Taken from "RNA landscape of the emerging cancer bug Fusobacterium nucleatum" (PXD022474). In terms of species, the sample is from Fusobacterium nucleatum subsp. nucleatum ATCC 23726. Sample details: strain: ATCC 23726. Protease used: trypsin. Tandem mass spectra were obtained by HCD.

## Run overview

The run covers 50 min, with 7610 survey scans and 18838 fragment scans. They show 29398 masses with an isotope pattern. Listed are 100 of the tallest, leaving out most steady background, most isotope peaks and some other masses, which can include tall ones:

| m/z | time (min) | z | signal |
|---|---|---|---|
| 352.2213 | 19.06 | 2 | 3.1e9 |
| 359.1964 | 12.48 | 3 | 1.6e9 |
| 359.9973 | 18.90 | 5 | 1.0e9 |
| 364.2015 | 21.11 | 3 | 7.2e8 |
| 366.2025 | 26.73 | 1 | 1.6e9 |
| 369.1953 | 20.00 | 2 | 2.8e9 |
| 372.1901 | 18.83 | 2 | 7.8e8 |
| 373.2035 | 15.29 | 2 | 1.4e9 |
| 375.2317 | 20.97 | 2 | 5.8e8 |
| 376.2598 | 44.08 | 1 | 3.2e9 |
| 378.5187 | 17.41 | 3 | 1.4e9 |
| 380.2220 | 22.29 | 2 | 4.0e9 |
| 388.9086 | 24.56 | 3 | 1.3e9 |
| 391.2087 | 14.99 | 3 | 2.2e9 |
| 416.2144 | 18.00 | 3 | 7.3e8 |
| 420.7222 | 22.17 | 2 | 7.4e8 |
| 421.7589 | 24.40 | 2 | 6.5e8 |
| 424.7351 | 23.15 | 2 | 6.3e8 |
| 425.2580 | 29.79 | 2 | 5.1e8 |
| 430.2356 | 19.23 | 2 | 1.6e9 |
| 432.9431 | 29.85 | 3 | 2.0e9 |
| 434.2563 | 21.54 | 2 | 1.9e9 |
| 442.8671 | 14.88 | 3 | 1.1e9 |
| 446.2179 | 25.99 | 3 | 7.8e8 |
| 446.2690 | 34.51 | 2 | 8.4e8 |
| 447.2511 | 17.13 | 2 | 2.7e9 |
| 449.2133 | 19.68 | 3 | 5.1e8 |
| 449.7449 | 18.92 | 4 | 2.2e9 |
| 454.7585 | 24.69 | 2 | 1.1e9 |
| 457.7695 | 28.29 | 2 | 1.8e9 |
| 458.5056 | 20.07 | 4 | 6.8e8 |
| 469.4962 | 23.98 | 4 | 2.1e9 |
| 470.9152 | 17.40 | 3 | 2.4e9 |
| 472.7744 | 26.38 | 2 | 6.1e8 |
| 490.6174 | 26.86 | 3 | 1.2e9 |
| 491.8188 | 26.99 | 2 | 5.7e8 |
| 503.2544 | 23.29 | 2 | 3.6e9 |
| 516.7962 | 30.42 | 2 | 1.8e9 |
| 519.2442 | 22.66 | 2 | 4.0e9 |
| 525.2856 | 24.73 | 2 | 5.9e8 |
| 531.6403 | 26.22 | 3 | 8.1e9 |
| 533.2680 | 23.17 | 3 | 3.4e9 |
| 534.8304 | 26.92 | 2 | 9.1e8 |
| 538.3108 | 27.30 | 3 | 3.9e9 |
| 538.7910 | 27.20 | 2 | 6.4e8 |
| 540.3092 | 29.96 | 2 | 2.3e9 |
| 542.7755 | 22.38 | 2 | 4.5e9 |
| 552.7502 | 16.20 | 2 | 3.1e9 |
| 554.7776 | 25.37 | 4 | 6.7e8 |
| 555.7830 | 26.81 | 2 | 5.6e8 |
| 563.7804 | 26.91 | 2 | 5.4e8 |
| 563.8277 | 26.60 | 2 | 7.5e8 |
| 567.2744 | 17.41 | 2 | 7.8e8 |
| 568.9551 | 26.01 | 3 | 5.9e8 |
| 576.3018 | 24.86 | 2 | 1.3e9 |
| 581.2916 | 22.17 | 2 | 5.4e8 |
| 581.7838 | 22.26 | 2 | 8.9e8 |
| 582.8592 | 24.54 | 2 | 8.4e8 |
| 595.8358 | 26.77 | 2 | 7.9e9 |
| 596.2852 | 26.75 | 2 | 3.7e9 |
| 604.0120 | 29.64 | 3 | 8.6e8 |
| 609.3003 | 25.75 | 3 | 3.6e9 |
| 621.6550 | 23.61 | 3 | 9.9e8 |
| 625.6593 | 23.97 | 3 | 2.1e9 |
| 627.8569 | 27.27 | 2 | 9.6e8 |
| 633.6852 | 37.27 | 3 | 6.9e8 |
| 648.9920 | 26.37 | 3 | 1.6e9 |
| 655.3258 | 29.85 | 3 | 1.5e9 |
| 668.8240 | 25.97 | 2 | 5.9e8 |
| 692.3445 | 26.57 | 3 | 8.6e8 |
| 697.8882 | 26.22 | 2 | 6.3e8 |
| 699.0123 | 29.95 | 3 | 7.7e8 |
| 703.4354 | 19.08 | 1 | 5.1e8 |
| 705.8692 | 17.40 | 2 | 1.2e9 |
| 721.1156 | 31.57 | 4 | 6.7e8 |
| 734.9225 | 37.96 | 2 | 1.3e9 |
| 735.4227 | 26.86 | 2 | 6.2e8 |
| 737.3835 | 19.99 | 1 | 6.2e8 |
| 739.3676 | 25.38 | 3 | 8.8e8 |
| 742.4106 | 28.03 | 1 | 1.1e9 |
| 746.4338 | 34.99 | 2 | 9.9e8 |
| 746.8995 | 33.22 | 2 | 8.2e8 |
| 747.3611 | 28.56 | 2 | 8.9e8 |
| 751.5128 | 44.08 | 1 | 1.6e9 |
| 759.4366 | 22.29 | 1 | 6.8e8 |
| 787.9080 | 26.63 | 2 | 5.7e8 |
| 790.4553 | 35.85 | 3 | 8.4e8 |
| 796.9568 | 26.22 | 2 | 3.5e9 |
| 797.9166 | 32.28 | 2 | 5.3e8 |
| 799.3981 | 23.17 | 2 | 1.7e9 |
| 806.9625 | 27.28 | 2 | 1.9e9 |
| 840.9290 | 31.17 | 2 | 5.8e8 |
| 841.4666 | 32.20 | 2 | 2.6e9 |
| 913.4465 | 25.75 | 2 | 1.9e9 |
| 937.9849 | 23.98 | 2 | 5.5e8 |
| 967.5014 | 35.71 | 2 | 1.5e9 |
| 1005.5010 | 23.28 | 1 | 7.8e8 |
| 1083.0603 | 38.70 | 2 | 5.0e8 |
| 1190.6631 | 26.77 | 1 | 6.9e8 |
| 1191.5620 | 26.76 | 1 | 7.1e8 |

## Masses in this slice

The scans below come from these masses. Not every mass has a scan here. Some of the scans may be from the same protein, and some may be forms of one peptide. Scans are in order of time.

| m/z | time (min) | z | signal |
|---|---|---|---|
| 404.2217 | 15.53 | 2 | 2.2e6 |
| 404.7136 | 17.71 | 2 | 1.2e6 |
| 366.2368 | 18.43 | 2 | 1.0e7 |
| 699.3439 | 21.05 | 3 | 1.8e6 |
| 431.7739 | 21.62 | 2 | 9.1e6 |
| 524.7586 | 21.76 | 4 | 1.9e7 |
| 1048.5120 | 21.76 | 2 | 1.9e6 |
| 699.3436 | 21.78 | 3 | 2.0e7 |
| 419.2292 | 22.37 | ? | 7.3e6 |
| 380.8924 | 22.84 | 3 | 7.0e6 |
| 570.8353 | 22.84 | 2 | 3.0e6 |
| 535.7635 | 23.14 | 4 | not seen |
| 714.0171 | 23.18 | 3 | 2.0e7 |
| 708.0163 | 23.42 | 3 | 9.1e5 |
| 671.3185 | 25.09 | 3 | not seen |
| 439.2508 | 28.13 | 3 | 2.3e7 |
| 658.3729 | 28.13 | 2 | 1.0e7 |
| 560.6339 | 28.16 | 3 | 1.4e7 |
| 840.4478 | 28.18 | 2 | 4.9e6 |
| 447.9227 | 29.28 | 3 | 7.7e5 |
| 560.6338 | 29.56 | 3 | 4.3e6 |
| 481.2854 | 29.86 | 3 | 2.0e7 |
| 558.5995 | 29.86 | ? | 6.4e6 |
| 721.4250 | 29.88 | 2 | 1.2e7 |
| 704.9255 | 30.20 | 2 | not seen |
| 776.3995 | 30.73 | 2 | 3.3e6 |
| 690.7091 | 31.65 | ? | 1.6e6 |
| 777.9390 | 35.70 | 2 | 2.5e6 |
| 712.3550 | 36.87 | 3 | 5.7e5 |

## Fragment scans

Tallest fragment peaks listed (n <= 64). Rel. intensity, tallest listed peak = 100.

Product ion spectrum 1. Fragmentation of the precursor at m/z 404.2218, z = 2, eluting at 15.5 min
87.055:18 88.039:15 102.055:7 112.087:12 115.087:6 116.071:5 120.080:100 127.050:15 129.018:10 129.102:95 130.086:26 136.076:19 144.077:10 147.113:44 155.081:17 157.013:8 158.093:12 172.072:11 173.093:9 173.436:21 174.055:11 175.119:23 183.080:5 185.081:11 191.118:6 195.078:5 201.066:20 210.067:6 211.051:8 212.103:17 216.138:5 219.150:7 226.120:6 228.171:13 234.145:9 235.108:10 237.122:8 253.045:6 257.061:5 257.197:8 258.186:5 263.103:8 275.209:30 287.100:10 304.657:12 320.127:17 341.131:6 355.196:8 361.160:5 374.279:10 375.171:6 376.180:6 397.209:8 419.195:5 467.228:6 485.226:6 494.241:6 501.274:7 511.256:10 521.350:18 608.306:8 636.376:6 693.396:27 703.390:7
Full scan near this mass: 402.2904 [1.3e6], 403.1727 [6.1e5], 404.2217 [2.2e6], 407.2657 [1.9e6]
Top hit: NGDFVKK
ID confidence: 99%
Fragment ions: 87.055 (a1+), 88.039 (immonium D), 120.080 (immonium F), 129.102 (y1-H2O+), 130.086 (y1-NH3+), 144.077 (a2+), 147.113 (y1+), 172.072 (b2+), 257.197 (y2-H2O+), 258.186 (y2-NH3+), 275.209 (y2+), 287.100 (b3+), 320.127 (internal GDF), 374.279 (y3+), 419.195 (internal GDFV), 521.350 (y4+), 636.376 (y5+), 693.396 (y6+)

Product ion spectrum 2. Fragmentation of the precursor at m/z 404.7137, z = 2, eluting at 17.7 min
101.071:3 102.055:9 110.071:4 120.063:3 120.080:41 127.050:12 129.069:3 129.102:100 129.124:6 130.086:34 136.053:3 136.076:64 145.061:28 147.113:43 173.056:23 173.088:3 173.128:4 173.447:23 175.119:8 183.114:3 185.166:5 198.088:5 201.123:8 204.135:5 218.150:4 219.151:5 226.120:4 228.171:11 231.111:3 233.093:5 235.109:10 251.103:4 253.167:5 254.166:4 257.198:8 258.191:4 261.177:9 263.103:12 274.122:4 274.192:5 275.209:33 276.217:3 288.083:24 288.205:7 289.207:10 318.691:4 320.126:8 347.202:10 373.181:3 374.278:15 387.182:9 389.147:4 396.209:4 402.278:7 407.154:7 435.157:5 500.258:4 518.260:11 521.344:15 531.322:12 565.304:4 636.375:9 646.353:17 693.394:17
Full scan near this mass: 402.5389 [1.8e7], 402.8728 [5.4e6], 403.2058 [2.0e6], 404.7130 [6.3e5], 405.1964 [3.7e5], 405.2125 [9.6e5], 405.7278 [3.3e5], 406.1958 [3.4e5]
Against scan 1, the neutral mass is about 0.98 Da heavier. Recurring here: scan 1's y1+, y2+, y3+, y4+, y5+ and y6+. Moved by the same mass: that scan's b2+ to 173.056, b3+ to 288.083.
Top hit: N(deam)GDFVKK
ID confidence: 99%
Fragment ions: 120.080 (immonium F), 129.102 (y1-H2O+), 130.086 (y1-NH3+), 145.061 (a2+), 147.113 (y1+), 173.056 (b2+), 257.198 (y2-H2O+), 261.177 (y4++), 275.209 (y2+), 288.083 (b3+), 318.691 (y5++), 320.126 (internal GDF), 347.202 (y6++), 374.278 (y3+), 521.344 (y4+), 636.375 (y5+), 693.394 (y6+)

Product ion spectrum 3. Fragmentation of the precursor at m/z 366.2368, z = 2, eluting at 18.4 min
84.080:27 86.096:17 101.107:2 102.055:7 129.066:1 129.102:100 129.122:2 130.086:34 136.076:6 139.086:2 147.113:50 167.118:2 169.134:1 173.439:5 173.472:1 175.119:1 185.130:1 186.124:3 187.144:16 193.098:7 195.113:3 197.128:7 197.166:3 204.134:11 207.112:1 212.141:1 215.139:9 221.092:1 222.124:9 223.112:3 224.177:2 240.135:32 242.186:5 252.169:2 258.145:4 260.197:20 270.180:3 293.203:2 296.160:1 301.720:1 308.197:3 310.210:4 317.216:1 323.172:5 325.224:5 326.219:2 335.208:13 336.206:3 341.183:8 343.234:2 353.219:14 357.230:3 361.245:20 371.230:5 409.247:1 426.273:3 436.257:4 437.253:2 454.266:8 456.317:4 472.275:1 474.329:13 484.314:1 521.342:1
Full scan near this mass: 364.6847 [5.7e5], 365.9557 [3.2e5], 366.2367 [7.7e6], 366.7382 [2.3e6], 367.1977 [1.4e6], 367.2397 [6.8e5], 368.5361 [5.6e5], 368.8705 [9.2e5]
Top hit: VGTITLK
ID confidence: 80%
Fragment ions: 84.080 (immonium K-NH3), 86.096 (immonium L/I), 101.107 (immonium K), 129.102 (a2+), 130.086 (y1-NH3+), 139.086 (b2-H2O+), 147.113 (y1+), 187.144 (internal TI-CO), 197.128 (internal TI-H2O), 215.139 (internal TI), 240.135 (b3-H2O+), 242.186 (y2-H2O+), 258.145 (b3+), 260.197 (y2+), 343.234 (y3-H2O+), 353.219 (b4-H2O+), 357.230 (precursor-H2O++), 361.245 (y3+), 371.230 (b4+), 454.266 (b5-H2O+), 456.317 (y4-H2O+), 472.275 (b5+), 474.329 (y4+)

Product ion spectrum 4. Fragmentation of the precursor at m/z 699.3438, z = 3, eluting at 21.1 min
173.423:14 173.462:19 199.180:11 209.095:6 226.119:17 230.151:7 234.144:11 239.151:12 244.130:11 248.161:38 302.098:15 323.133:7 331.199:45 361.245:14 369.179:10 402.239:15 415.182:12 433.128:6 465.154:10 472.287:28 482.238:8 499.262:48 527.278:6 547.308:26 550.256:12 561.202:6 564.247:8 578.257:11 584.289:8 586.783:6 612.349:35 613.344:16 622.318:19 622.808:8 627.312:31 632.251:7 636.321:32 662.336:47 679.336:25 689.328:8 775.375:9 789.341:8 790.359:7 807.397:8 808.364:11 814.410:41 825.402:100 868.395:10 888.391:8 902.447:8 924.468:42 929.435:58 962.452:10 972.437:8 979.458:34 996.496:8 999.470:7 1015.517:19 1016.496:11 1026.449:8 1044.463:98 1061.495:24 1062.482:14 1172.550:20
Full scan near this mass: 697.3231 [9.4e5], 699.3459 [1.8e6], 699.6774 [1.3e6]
Top hit: VRQDISDDDKVYDGEITK
ID confidence: 99%
Fragment ions: 230.151 (y2-H2O+), 239.151 (b2-NH3+), 244.130 (internal DK), 248.161 (y2+), 302.098 (internal DGE), 361.245 (y3+), 415.182 (internal DGEI), 482.238 (b4-NH3+), 499.262 (b4+), 547.308 (y5+), 586.783 (b10++), 612.349 (b5+), 627.312 (b11-H2O++), 636.321 (b11++), 662.336 (y6+), 807.397 (y7-H2O+), 808.364 (y7-NH3+), 814.410 (b7+), 825.402 (y7+), 868.395 (b15++), 924.468 (y8+), 929.435 (b8+), 1026.449 (b9-H2O+), 1044.463 (b9+), 1172.550 (b10+)

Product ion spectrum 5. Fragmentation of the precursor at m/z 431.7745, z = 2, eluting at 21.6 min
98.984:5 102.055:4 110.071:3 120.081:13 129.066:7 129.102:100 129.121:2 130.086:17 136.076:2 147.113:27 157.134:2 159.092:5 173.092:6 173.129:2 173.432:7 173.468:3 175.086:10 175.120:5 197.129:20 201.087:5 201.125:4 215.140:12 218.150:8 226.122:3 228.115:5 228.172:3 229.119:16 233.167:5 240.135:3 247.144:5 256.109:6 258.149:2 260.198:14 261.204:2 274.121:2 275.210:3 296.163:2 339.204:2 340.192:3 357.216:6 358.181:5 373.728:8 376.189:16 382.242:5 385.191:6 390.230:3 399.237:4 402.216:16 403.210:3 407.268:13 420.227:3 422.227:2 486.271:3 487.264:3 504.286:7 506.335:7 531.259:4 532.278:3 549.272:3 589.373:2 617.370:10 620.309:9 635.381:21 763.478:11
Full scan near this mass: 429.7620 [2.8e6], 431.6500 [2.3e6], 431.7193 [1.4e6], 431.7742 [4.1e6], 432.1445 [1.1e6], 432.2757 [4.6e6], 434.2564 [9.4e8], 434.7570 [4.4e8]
Top hit: VKEVFIK
ID confidence: 99%
Fragment ions: 102.055 (immonium E), 120.081 (immonium F), 129.102 (y1-H2O+), 130.086 (y1-NH3+), 147.113 (y1+), 228.172 (b2+), 260.198 (y2+), 339.204 (b3-H2O+), 340.192 (b3-NH3+), 357.216 (b3+), 358.181 (internal EVF-H2O), 373.728 (y6-NH3++), 376.189 (internal EVF), 382.242 (y6++), 407.268 (y3+), 504.286 (internal KEVF), 506.335 (y4+), 617.370 (y5-H2O+), 635.381 (y5+), 763.478 (y6+)

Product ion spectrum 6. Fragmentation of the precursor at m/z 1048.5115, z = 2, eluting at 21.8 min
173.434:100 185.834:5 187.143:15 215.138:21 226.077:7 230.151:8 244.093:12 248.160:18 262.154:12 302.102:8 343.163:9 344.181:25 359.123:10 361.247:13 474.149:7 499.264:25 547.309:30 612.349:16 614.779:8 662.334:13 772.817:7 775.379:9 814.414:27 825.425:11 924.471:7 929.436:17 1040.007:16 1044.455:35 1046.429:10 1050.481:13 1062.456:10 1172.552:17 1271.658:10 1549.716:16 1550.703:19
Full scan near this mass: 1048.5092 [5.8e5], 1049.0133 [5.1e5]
The same neutral mass as scan 4, in a different charge state. Shared peaks include that scan's b8+, b9+, b10+, y2+, y3+, y5+, y6+ and y8+.
Top hit: VRQDISDDDKVYDGEITK
ID confidence: 99%
Fragment ions: 187.143 (internal IT-CO), 215.138 (internal IT), 230.151 (y2-H2O+), 244.093 (internal QD), 248.160 (y2+), 302.102 (internal DGE), 344.181 (internal EIT), 361.247 (y3+), 499.264 (b4+), 547.309 (y5+), 612.349 (b5+), 662.334 (y6+), 814.414 (b7+), 924.471 (y8+), 929.436 (b8+), 1040.007 (precursor-NH3++), 1044.455 (b9+), 1172.552 (b10+), 1549.716 (b13+)

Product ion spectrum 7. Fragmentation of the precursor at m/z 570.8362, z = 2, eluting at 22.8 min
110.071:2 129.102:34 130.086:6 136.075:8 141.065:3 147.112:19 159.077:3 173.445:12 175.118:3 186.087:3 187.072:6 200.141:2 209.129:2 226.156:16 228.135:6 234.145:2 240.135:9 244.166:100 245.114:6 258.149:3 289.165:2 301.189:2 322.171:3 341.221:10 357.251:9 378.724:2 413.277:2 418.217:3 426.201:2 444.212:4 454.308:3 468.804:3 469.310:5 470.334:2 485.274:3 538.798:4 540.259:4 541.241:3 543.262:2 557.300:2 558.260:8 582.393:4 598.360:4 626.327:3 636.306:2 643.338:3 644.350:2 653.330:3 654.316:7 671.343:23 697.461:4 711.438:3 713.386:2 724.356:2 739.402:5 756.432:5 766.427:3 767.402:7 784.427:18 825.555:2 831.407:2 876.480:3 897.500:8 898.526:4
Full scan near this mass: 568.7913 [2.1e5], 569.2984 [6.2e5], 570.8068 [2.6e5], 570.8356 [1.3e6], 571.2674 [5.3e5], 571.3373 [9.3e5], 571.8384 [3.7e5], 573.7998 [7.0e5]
Top hit: ADEKNIIIPK
ID confidence: 99%
Fragment ions: 129.102 (y1-H2O+), 130.086 (y1-NH3+), 147.112 (y1+), 159.077 (a2+), 187.072 (b2+), 200.141 (internal NI-CO), 226.156 (y2-H2O+), 228.135 (internal NI), 244.166 (y2+), 341.221 (internal NII), 357.251 (y3+), 413.277 (y7++), 426.201 (b4-H2O+), 444.212 (b4+), 468.804 (y8-H2O++), 470.334 (y4+), 485.274 (internal EKNI), 558.260 (b5+), 643.338 (a6+), 653.330 (b6-H2O+), 654.316 (b6-NH3+), 671.343 (b6+), 697.461 (y6+), 767.402 (b7-NH3+), 784.427 (b7+), 825.555 (y7+), 897.500 (b8+)

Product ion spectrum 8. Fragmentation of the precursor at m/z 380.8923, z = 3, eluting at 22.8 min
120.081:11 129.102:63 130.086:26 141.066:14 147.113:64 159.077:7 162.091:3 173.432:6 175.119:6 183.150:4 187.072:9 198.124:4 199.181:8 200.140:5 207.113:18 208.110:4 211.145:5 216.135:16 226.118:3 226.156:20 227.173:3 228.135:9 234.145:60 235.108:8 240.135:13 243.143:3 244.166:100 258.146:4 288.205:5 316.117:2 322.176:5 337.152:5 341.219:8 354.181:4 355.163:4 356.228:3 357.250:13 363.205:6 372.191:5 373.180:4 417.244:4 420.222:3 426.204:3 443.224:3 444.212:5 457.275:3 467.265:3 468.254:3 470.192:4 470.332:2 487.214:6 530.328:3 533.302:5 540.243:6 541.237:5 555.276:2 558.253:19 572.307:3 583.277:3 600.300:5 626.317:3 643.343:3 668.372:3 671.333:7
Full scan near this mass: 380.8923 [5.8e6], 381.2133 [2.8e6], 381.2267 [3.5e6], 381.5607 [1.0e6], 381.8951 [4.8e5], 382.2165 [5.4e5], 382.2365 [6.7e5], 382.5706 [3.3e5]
The same neutral mass as scan 7, at another charge and at about the same time. Recurring here: that scan's b2+, b4+, b5+, b6+, y1+, y2+, y3+ and y4+.
Top hit: ADEKNIIIPK
ID confidence: 99%
Fragment ions: 129.102 (y1-H2O+), 130.086 (y1-NH3+), 147.113 (y1+), 159.077 (a2+), 187.072 (b2+), 226.156 (y2-H2O+), 244.166 (y2+), 316.117 (b3+), 341.219 (internal NII), 356.228 (internal KNI), 357.250 (y3+), 372.191 (internal EKN), 426.204 (b4-H2O+), 444.212 (b4+), 470.332 (y4+), 487.214 (internal DEKN), 540.243 (b5-H2O+), 558.253 (b5+), 643.343 (a6+), 671.333 (b6+)

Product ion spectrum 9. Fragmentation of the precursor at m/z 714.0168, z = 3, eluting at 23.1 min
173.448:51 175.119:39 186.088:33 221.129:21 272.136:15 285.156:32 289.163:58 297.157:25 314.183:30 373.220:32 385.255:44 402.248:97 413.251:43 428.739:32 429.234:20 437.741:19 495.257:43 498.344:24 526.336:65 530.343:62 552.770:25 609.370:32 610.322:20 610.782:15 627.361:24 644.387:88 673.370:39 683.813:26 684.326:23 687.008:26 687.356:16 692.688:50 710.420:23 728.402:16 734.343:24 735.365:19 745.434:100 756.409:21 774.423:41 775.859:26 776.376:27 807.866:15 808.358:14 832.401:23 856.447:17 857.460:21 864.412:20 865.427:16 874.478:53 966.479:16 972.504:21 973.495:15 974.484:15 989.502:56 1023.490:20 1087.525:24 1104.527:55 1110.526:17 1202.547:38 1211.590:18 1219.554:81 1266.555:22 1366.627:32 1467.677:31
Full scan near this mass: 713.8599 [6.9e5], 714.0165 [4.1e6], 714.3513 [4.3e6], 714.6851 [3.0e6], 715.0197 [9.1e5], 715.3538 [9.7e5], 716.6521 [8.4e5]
Top hit: KGQVLM(ox)TFDDDETNKLNR
ID confidence: 99%
Fragment ions: 175.119 (y1+), 186.088 (internal GQ), 272.136 (y2-NH3+), 285.156 (internal GQV), 289.163 (y2+), 297.157 (b3-NH3+), 314.183 (b3+), 373.220 (y6++), 385.255 (a4+), 402.248 (y3+), 413.251 (b4+), 428.739 (y7-H2O++), 429.234 (y7-NH3++), 437.741 (y7++), 495.257 (y8++), 498.344 (a5+), 526.336 (b5+), 530.343 (y4+), 552.770 (y9++), 609.370 (b6-CH4SO+), 627.361 (y5-NH3+), 644.387 (y5+), 673.370 (b6+), 683.813 (y11++), 692.688 (precursor-CH4SO+++), 710.420 (b7-CH4SO+), 728.402 (y6-NH3+), 734.343 (y12++), 745.434 (y6+), 756.409 (b7-H2O+), 774.423 (b7+), 775.859 (y13-CH4SO++), 807.866 (y13++), 832.401 (y14-CH4SO++), 857.460 (y7-NH3+), 864.412 (y14++), 874.478 (y7+), 989.502 (y8+), 1104.527 (y9+), 1202.547 (y10-NH3+), 1219.554 (y10+), 1266.555 (b11+), 1366.627 (y11+), 1467.677 (y12+)

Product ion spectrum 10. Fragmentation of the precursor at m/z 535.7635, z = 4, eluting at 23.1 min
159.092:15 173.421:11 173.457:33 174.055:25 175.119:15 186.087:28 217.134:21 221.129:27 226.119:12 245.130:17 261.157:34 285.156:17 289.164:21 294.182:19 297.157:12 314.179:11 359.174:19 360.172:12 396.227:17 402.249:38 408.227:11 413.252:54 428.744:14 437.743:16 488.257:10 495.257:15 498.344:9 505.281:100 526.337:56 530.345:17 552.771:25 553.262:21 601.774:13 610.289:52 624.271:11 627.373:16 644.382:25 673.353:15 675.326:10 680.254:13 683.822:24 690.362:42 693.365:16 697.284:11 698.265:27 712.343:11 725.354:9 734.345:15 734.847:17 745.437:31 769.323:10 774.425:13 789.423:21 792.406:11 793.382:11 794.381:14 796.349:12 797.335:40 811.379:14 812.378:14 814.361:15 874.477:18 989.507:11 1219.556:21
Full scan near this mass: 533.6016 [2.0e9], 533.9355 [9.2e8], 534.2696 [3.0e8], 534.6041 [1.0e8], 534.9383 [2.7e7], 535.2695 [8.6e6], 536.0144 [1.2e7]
The same neutral mass as scan 9, at another charge and at about the same time. Recurring here: scan 9's y7+, y7++, y8+, y8++, y9++, y10+, y11++ and y12++.
Top hit: KGQVLM(ox)TFDDDETNKLNR
ID confidence: 99%
Fragment ions: 175.119 (y1+), 186.087 (internal GQ), 285.156 (internal GQV), 289.164 (y2+), 297.157 (b3-NH3+), 314.179 (b3+), 396.227 (b4-NH3+), 402.249 (y3+), 413.252 (b4+), 428.744 (y7-H2O++), 437.743 (y7++), 488.257 (internal QVLM(ox)), 495.257 (y8++), 498.344 (a5+), 526.337 (b5+), 530.345 (y4+), 552.771 (y9++), 601.774 (y10-NH3++), 610.289 (y10++), 644.382 (y5+), 683.822 (y11++), 734.345 (y12++), 734.847 (y12++ M+1), 745.437 (y6+), 774.425 (b7+), 797.335 (b14-NH3++), 874.477 (y7+), 989.507 (y8+), 1219.556 (y10+)

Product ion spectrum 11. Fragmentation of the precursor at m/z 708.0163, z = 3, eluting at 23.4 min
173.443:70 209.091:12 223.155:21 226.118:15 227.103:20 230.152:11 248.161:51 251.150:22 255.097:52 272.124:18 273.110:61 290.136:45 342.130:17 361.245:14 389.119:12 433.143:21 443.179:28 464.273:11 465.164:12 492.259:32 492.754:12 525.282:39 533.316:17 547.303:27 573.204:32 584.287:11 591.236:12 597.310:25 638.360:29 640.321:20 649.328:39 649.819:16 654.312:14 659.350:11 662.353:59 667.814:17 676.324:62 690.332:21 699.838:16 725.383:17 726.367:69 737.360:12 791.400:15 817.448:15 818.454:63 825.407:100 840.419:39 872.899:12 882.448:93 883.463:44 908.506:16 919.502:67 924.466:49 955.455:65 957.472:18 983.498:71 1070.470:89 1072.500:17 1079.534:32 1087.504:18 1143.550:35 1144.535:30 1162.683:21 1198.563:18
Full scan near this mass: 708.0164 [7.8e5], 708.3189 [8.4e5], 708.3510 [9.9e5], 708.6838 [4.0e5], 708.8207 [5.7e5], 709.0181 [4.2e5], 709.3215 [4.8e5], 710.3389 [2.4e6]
Compared with scan 4, the neutral mass is about 26.02 Da heavier. Shared peaks include that scan's y2+, y3+, y5+, y7+ and y8+. Moved by the same mass: scan 4's b4+ to 525.282, b5+ to 638.360, b7+ to 840.419, b8+ to 955.455, b9+ to 1070.470.
Top hit: (+26)-VRQDISDDDKVYDGEITK
ID confidence: 60%
Fragment ions: 230.152 (y2-H2O+), 248.161 (y2+), 361.245 (y3+), 465.164 (internal YDGE), 525.282 (b4+), 547.303 (y5+), 584.287 (y10++), 638.360 (b5+), 640.321 (b11-H2O++), 649.328 (b11++), 690.332 (y12-H2O++), 725.383 (b6+), 825.407 (y7+), 840.419 (b7+), 872.899 (b15-NH3++), 924.466 (y8+), 955.455 (b8+), 1070.470 (b9+), 1198.563 (b10+)

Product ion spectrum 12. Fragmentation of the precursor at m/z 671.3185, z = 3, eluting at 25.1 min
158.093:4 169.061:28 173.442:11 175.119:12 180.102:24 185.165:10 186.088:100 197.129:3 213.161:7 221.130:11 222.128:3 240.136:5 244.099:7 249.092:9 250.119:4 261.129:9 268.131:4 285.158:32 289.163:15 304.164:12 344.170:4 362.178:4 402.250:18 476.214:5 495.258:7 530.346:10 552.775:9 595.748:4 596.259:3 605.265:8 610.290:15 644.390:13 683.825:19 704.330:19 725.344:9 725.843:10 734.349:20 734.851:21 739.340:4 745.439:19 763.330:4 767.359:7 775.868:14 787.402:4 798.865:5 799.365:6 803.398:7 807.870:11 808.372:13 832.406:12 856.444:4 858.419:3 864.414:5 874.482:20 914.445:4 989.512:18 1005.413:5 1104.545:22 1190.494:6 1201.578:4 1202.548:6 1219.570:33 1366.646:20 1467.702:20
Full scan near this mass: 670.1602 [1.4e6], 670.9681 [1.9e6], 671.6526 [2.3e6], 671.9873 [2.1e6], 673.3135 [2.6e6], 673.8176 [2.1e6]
Compared with scan 10, the neutral mass is about 128.09 Da lighter. Shared peaks include scan 10's y7+, y8+, y8++, y9++, y10+, y10++, y11++ and y12++. Shifted by that mass: scan 10's b3+ to 186.088 (b2+ here), b4+ to 285.158 (b3+ here).
Top hit: GQVLM(ox)TFDDDETNKLNR
ID confidence: 99%
Fragment ions: 158.093 (a2+), 169.061 (b2-NH3+), 175.119 (y1+), 185.165 (internal VL-CO), 186.088 (b2+), 213.161 (internal VL), 249.092 (internal M(ox)T), 261.129 (internal LM(ox)), 268.131 (b3-NH3+), 285.158 (b3+), 289.163 (y2+), 344.170 (internal LM(ox)T-H2O), 362.178 (internal LM(ox)T), 402.250 (y3+), 495.258 (y8++), 530.346 (y4+), 552.775 (y9++), 610.290 (y10++), 644.390 (y5+), 683.825 (y11++), 725.344 (y12-H2O++), 725.843 (y12-NH3++), 734.349 (y12++), 734.851 (y12++ M+1), 745.439 (y6+), 775.868 (y13-CH4SO++), 798.865 (y13-H2O++), 799.365 (y13-NH3++), 807.870 (y13++), 808.372 (y13++ M+1), 832.406 (y14-CH4SO++), 864.414 (y14++), 874.482 (y7+), 989.512 (y8+), 1104.545 (y9+), 1201.578 (y10-H2O+), 1202.548 (y10-NH3+), 1219.570 (y10+), 1366.646 (y11+), 1467.702 (y12+)

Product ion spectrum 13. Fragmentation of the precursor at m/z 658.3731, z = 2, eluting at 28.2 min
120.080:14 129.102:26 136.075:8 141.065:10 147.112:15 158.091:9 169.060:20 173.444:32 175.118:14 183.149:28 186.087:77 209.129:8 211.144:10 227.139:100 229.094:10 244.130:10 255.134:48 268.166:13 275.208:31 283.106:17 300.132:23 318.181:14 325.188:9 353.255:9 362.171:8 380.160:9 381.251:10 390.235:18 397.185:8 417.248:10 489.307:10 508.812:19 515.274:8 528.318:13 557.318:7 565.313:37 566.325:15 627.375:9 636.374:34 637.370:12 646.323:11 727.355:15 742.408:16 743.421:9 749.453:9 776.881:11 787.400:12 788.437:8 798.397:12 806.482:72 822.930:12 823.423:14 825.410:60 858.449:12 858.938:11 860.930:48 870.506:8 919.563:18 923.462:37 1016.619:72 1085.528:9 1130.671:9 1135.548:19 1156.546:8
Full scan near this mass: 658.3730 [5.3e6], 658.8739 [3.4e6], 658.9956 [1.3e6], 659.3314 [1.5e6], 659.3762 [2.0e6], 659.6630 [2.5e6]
Top hit: ANNPIGIFVDKK
ID confidence: 99%
Fragment ions: 120.080 (immonium F), 129.102 (y1-H2O+), 147.112 (y1+), 158.091 (a2+), 169.060 (b2-NH3+), 186.087 (b2+), 268.166 (internal PIG), 275.208 (y2+), 283.106 (b3-NH3+), 300.132 (b3+), 318.181 (internal GIF), 325.188 (internal NPI), 362.171 (internal FVD), 380.160 (b4-NH3+), 381.251 (internal PIGI), 390.235 (y3+), 397.185 (b4+), 417.248 (internal GIFV), 489.307 (y4+), 508.812 (y9++), 528.318 (internal PIGIF), 557.318 (y10-NH3++), 636.374 (y5+), 749.453 (y6+), 806.482 (y7+), 919.563 (y8+), 1016.619 (y9+), 1130.671 (y10+)

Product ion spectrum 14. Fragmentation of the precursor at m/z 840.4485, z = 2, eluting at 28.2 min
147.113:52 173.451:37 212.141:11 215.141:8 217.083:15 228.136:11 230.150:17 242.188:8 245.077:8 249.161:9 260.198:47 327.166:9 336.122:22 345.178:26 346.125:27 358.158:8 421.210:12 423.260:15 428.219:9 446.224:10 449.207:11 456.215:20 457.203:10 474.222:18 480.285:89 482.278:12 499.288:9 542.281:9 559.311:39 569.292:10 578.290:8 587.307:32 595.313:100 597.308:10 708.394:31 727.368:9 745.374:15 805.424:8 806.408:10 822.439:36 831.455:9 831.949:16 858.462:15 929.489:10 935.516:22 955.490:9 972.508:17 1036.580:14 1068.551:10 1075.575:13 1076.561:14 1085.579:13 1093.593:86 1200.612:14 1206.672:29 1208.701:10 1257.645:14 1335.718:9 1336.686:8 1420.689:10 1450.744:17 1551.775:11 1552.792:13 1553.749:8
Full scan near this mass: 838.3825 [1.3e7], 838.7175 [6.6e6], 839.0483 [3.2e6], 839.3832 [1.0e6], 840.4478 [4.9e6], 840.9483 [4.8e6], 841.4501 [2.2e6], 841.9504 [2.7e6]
Top hit: KTDEIGTLNLN(deam)GYIK
ID confidence: 99%
Fragment ions: 147.113 (y1+), 212.141 (b2-H2O+), 215.141 (internal TL), 217.083 (internal TD), 228.136 (internal LN), 230.150 (b2+), 242.188 (y2-H2O+), 245.077 (internal DE), 260.198 (y2+), 327.166 (b3-H2O+), 336.122 (internal N(deam)GY), 345.178 (b3+), 346.125 (internal TDE), 423.260 (y3+), 446.224 (a4+), 449.207 (internal LN(deam)GY), 456.215 (b4-H2O+), 474.222 (b4+), 480.285 (y4+), 559.311 (a5+), 569.292 (b5-H2O+), 578.290 (y5-NH3+), 587.307 (b5+), 595.313 (y5+), 708.394 (y6+), 727.368 (b7-H2O+), 745.374 (b7+), 805.424 (y7-NH3+), 822.439 (y7+), 831.455 (precursor-H2O++), 831.949 (precursor-NH3++), 858.462 (b8+), 935.516 (y8+), 955.490 (b9-NH3+), 972.508 (b9+), 1036.580 (y9+), 1068.551 (b10-NH3+), 1075.575 (y10-H2O+), 1076.561 (y10-NH3+), 1085.579 (b10+), 1093.593 (y10+), 1200.612 (b11+), 1206.672 (y11+), 1257.645 (b12+), 1335.718 (y12+), 1420.689 (b13+), 1450.744 (y13+), 1551.775 (y14+), 1552.792 (y14+ M+1)

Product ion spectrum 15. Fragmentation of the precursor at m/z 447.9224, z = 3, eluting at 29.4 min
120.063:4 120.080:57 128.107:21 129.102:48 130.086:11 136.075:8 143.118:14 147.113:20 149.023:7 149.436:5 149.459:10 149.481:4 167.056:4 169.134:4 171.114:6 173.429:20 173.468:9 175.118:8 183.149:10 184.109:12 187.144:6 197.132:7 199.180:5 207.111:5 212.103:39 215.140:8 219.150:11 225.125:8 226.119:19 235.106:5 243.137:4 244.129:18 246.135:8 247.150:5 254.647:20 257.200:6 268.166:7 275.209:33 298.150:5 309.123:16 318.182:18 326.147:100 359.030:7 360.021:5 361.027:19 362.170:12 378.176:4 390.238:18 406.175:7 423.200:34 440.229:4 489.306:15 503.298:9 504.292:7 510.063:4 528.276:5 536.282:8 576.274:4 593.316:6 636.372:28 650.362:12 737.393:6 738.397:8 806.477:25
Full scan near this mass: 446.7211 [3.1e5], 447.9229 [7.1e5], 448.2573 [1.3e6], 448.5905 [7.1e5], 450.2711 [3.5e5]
Compared with scan 13, the neutral mass is about 26.01 Da heavier. Recurring here: scan 13's y1+, y2+, y3+, y4+, y5+ and y7+. Shifted by that mass: scan 13's b2+ to 212.103, b3+ to 326.147, b4+ to 423.200.
Top hit: (+26)-ANNPIGIFVDKK
ID confidence: 85%
Fragment ions: 120.080 (immonium F), 129.102 (y1-H2O+), 130.086 (y1-NH3+), 143.118 (internal IG-CO), 147.113 (y1+), 171.114 (internal IG), 184.109 (a2+), 212.103 (b2+), 244.129 (internal DK), 257.200 (y2-H2O+), 268.166 (internal PIG), 275.209 (y2+), 298.150 (a3+), 309.123 (b3-NH3+), 318.182 (internal GIF), 326.147 (b3+), 362.170 (internal FVD), 390.238 (y3+), 406.175 (b4-NH3+), 423.200 (b4+), 489.306 (y4+), 536.282 (b5+), 576.274 (b6-NH3+), 593.316 (b6+), 636.372 (y5+), 806.477 (y7+)

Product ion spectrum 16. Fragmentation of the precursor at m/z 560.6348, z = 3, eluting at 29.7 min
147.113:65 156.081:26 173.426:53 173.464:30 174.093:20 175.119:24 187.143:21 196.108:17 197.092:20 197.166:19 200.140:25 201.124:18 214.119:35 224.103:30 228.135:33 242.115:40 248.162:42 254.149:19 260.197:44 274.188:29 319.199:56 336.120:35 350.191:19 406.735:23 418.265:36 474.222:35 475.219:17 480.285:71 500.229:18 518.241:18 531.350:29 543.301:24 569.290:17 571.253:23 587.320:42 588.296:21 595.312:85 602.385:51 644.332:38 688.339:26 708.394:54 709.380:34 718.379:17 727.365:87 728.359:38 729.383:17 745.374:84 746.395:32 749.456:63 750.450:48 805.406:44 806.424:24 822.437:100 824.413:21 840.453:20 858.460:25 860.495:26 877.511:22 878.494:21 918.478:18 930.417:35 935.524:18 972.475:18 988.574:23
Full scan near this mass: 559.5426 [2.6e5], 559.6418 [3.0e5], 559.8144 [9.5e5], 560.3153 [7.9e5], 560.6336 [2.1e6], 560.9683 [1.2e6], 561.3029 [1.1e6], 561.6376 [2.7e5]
The same neutral mass as scan 14, at another charge, but 2 min later. Shared peaks include that scan's b8+, y1+, y2+, y4+, y5+, y6+, y7+ and y8+.
Top hit: KTDEIGTLNLN(deam)GYIK
ID confidence: 99%
Fragment ions: 147.113 (y1+), 260.197 (y2+), 336.120 (internal N(deam)GY), 474.222 (b4+), 480.285 (y4+), 543.301 (b10++), 569.290 (b5-H2O+), 595.312 (y5+), 644.332 (b6+), 708.394 (y6+), 727.365 (b7-H2O+), 728.359 (b7-NH3+), 745.374 (b7+), 805.406 (y7-NH3+), 822.437 (y7+), 840.453 (b8-H2O+), 858.460 (b8+), 935.524 (y8+)

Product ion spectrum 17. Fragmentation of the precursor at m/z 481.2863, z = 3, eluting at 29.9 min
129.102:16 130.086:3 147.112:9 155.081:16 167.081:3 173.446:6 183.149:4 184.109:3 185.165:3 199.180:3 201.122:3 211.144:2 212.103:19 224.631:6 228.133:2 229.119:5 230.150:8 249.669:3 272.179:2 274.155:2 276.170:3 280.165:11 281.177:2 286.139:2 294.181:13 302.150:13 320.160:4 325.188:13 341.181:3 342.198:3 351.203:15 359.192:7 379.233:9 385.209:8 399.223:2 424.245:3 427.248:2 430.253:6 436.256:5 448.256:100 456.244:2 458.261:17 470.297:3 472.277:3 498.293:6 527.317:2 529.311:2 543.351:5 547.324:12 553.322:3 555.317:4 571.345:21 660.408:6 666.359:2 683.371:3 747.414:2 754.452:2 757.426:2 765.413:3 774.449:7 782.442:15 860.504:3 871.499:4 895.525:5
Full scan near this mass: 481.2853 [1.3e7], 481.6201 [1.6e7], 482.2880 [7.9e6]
Top hit: TKEVIPNLVPGFK
ID confidence: 99%
Fragment ions: 129.102 (y1-H2O+), 130.086 (y1-NH3+), 147.112 (y1+), 155.081 (internal PG), 183.149 (internal IP-CO), 184.109 (internal PN-CO), 201.122 (internal EV-CO), 211.144 (internal IP), 212.103 (internal PN), 224.631 (y4++), 228.133 (internal NL), 229.119 (internal EV), 230.150 (b2+), 276.170 (y2-H2O+), 294.181 (y2+), 302.150 (internal PGF), 325.188 (internal IPN), 341.181 (b3-H2O+), 351.203 (y3+), 359.192 (b3+), 436.256 (y8++), 448.256 (y4+), 458.261 (b4+), 470.297 (internal KEVI), 543.351 (a5+), 547.324 (y5+), 571.345 (b5+), 660.408 (y6+), 757.426 (y7-NH3+), 765.413 (b7-NH3+), 774.449 (y7+), 782.442 (b7+), 871.499 (y8+), 895.525 (b8+)

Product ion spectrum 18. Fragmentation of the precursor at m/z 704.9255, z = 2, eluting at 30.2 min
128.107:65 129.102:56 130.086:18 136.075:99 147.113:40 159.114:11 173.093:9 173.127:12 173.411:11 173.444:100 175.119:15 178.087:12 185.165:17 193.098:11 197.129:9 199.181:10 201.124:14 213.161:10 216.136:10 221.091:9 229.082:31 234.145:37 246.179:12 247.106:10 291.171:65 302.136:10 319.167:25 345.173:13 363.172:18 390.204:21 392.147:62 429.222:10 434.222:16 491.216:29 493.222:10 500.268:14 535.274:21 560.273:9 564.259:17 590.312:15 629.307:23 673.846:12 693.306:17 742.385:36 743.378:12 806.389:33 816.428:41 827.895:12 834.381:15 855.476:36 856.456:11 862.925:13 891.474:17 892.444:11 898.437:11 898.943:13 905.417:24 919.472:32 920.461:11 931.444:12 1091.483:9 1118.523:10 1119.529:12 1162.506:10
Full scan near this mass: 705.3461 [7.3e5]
Top hit: not identified

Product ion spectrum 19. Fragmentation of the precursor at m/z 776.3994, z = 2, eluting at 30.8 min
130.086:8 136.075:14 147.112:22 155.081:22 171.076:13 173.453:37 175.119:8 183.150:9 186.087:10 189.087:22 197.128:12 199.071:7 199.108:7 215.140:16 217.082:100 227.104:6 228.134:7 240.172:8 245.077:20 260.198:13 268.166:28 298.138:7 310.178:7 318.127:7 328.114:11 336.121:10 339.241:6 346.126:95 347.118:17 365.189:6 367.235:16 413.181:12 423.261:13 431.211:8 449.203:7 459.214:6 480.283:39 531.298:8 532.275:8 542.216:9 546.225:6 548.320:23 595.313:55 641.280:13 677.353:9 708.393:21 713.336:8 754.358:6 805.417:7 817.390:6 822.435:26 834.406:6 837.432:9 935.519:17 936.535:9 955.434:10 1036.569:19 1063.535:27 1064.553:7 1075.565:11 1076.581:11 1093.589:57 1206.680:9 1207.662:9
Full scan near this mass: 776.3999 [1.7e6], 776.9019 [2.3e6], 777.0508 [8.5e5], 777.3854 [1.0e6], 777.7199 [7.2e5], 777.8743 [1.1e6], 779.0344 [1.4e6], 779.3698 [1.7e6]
Compared with scan 14, the neutral mass is about 128.10 Da lighter. Recurring here: scan 14's y4+, y5+, y6+, y7+, y8+, y9+, y10+ and y11+. Moved by the same mass: that scan's b3+ to 217.082 (b2+ here), b4+ to 346.126 (b3+ here), b5+ to 459.214 (b4+ here).
Top hit: TDEIGTLNLN(deam)GYIK
ID confidence: 99%
Fragment ions: 130.086 (y1-NH3+), 136.075 (immonium Y), 147.112 (y1+), 189.087 (a2+), 197.128 (internal TL-H2O), 199.071 (b2-H2O+), 215.140 (internal TL), 217.082 (b2+), 228.134 (internal LN), 245.077 (internal DE), 260.198 (y2+), 318.127 (a3+), 328.114 (b3-H2O+), 336.121 (internal N(deam)GY), 346.126 (b3+), 423.261 (y3+), 431.211 (a4+), 449.203 (internal LN(deam)GY), 459.214 (b4+), 480.283 (y4+), 595.313 (y5+), 708.393 (y6+), 805.417 (y7-NH3+), 822.435 (y7+), 935.519 (y8+), 1036.569 (y9+), 1075.565 (y10-H2O+), 1093.589 (y10+), 1206.680 (y11+)

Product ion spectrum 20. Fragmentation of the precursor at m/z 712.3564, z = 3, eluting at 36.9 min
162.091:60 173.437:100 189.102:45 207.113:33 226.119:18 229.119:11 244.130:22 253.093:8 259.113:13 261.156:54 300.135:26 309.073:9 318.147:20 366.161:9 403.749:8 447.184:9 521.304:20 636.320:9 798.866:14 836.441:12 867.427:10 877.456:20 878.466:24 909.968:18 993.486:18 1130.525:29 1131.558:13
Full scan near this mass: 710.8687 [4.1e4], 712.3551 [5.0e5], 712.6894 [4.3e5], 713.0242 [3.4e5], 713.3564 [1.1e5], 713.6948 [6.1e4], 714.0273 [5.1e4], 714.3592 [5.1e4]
Top hit: unidentified

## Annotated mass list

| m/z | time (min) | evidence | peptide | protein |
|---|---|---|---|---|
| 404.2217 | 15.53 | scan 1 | NGDFVKK | Efflux transporter, RND family, MFP subunit (D5RDQ8) |
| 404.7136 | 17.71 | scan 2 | N(deam)GDFVKK | Efflux transporter, RND family, MFP subunit (D5RDQ8) |
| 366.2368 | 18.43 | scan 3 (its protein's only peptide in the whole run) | VGTITLK (uncertain) | Outer membrane autotransporter barrel domain protein (D5RBA4), if the peptide is right (rests on one peptide) |
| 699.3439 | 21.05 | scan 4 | VRQDISDDDKVYDGEITK | Efflux transporter, RND family, MFP subunit (D5RDQ8) |
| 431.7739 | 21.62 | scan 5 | VKEVFIK | Efflux transporter, RND family, MFP subunit (D5RDQ8) |
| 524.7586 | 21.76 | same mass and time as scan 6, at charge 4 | VRQDISDDDKVYDGEITK | Efflux transporter, RND family, MFP subunit (D5RDQ8) |
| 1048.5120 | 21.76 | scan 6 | VRQDISDDDKVYDGEITK | Efflux transporter, RND family, MFP subunit (D5RDQ8) |
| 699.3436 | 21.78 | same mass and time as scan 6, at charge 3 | VRQDISDDDKVYDGEITK | Efflux transporter, RND family, MFP subunit (D5RDQ8) |
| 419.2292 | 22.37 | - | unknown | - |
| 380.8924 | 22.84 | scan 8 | ADEKNIIIPK | Efflux transporter, RND family, MFP subunit (D5RDQ8) |
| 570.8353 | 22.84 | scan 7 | ADEKNIIIPK | Efflux transporter, RND family, MFP subunit (D5RDQ8) |
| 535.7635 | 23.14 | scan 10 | KGQVLM(ox)TFDDDETNKLNR | Efflux transporter, RND family, MFP subunit (D5RDQ8) |
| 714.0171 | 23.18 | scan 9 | KGQVLM(ox)TFDDDETNKLNR | Efflux transporter, RND family, MFP subunit (D5RDQ8) |
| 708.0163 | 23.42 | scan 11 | (+26)-VRQDISDDDKVYDGEITK (uncertain) | Efflux transporter, RND family, MFP subunit (D5RDQ8), if the peptide is right |
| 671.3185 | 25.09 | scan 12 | GQVLM(ox)TFDDDETNKLNR | Efflux transporter, RND family, MFP subunit (D5RDQ8) |
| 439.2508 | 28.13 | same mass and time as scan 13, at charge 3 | ANNPIGIFVDKK | Efflux transporter, RND family, MFP subunit (D5RDQ8) |
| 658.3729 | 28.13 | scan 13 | ANNPIGIFVDKK | Efflux transporter, RND family, MFP subunit (D5RDQ8) |
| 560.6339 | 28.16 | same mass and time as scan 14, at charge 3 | KTDEIGTLNLN(deam)GYIK | Efflux transporter, RND family, MFP subunit (D5RDQ8) |
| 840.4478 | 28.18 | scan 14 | KTDEIGTLNLN(deam)GYIK | Efflux transporter, RND family, MFP subunit (D5RDQ8) |
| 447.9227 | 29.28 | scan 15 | (+26)-ANNPIGIFVDKK | Efflux transporter, RND family, MFP subunit (D5RDQ8) |
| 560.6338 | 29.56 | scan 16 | KTDEIGTLNLN(deam)GYIK | Efflux transporter, RND family, MFP subunit (D5RDQ8) |
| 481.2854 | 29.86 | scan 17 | TKEVIPNLVPGFK | Efflux transporter, RND family, MFP subunit (D5RDQ8) |
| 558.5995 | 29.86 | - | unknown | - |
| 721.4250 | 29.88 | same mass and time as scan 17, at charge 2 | TKEVIPNLVPGFK | Efflux transporter, RND family, MFP subunit (D5RDQ8) |
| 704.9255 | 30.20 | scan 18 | unknown | - |
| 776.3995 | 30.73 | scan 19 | TDEIGTLNLN(deam)GYIK | Efflux transporter, RND family, MFP subunit (D5RDQ8) |
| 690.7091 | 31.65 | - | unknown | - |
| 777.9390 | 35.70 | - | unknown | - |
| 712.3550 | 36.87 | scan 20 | unknown | - |

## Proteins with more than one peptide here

- Scans 1, 2, 4, 5, 6, 7, 8, 9, 10, 12, 13, 14, 15, 16, 17 and 19: 10 peptides of Efflux transporter, RND family, MFP subunit (HMPREF0397_1343, D5RDQ8). These scans cover residues 47-73, 76-106, 223-240, 262-274 and 283-292 of its 380 residues. Scan 11 may belong here too.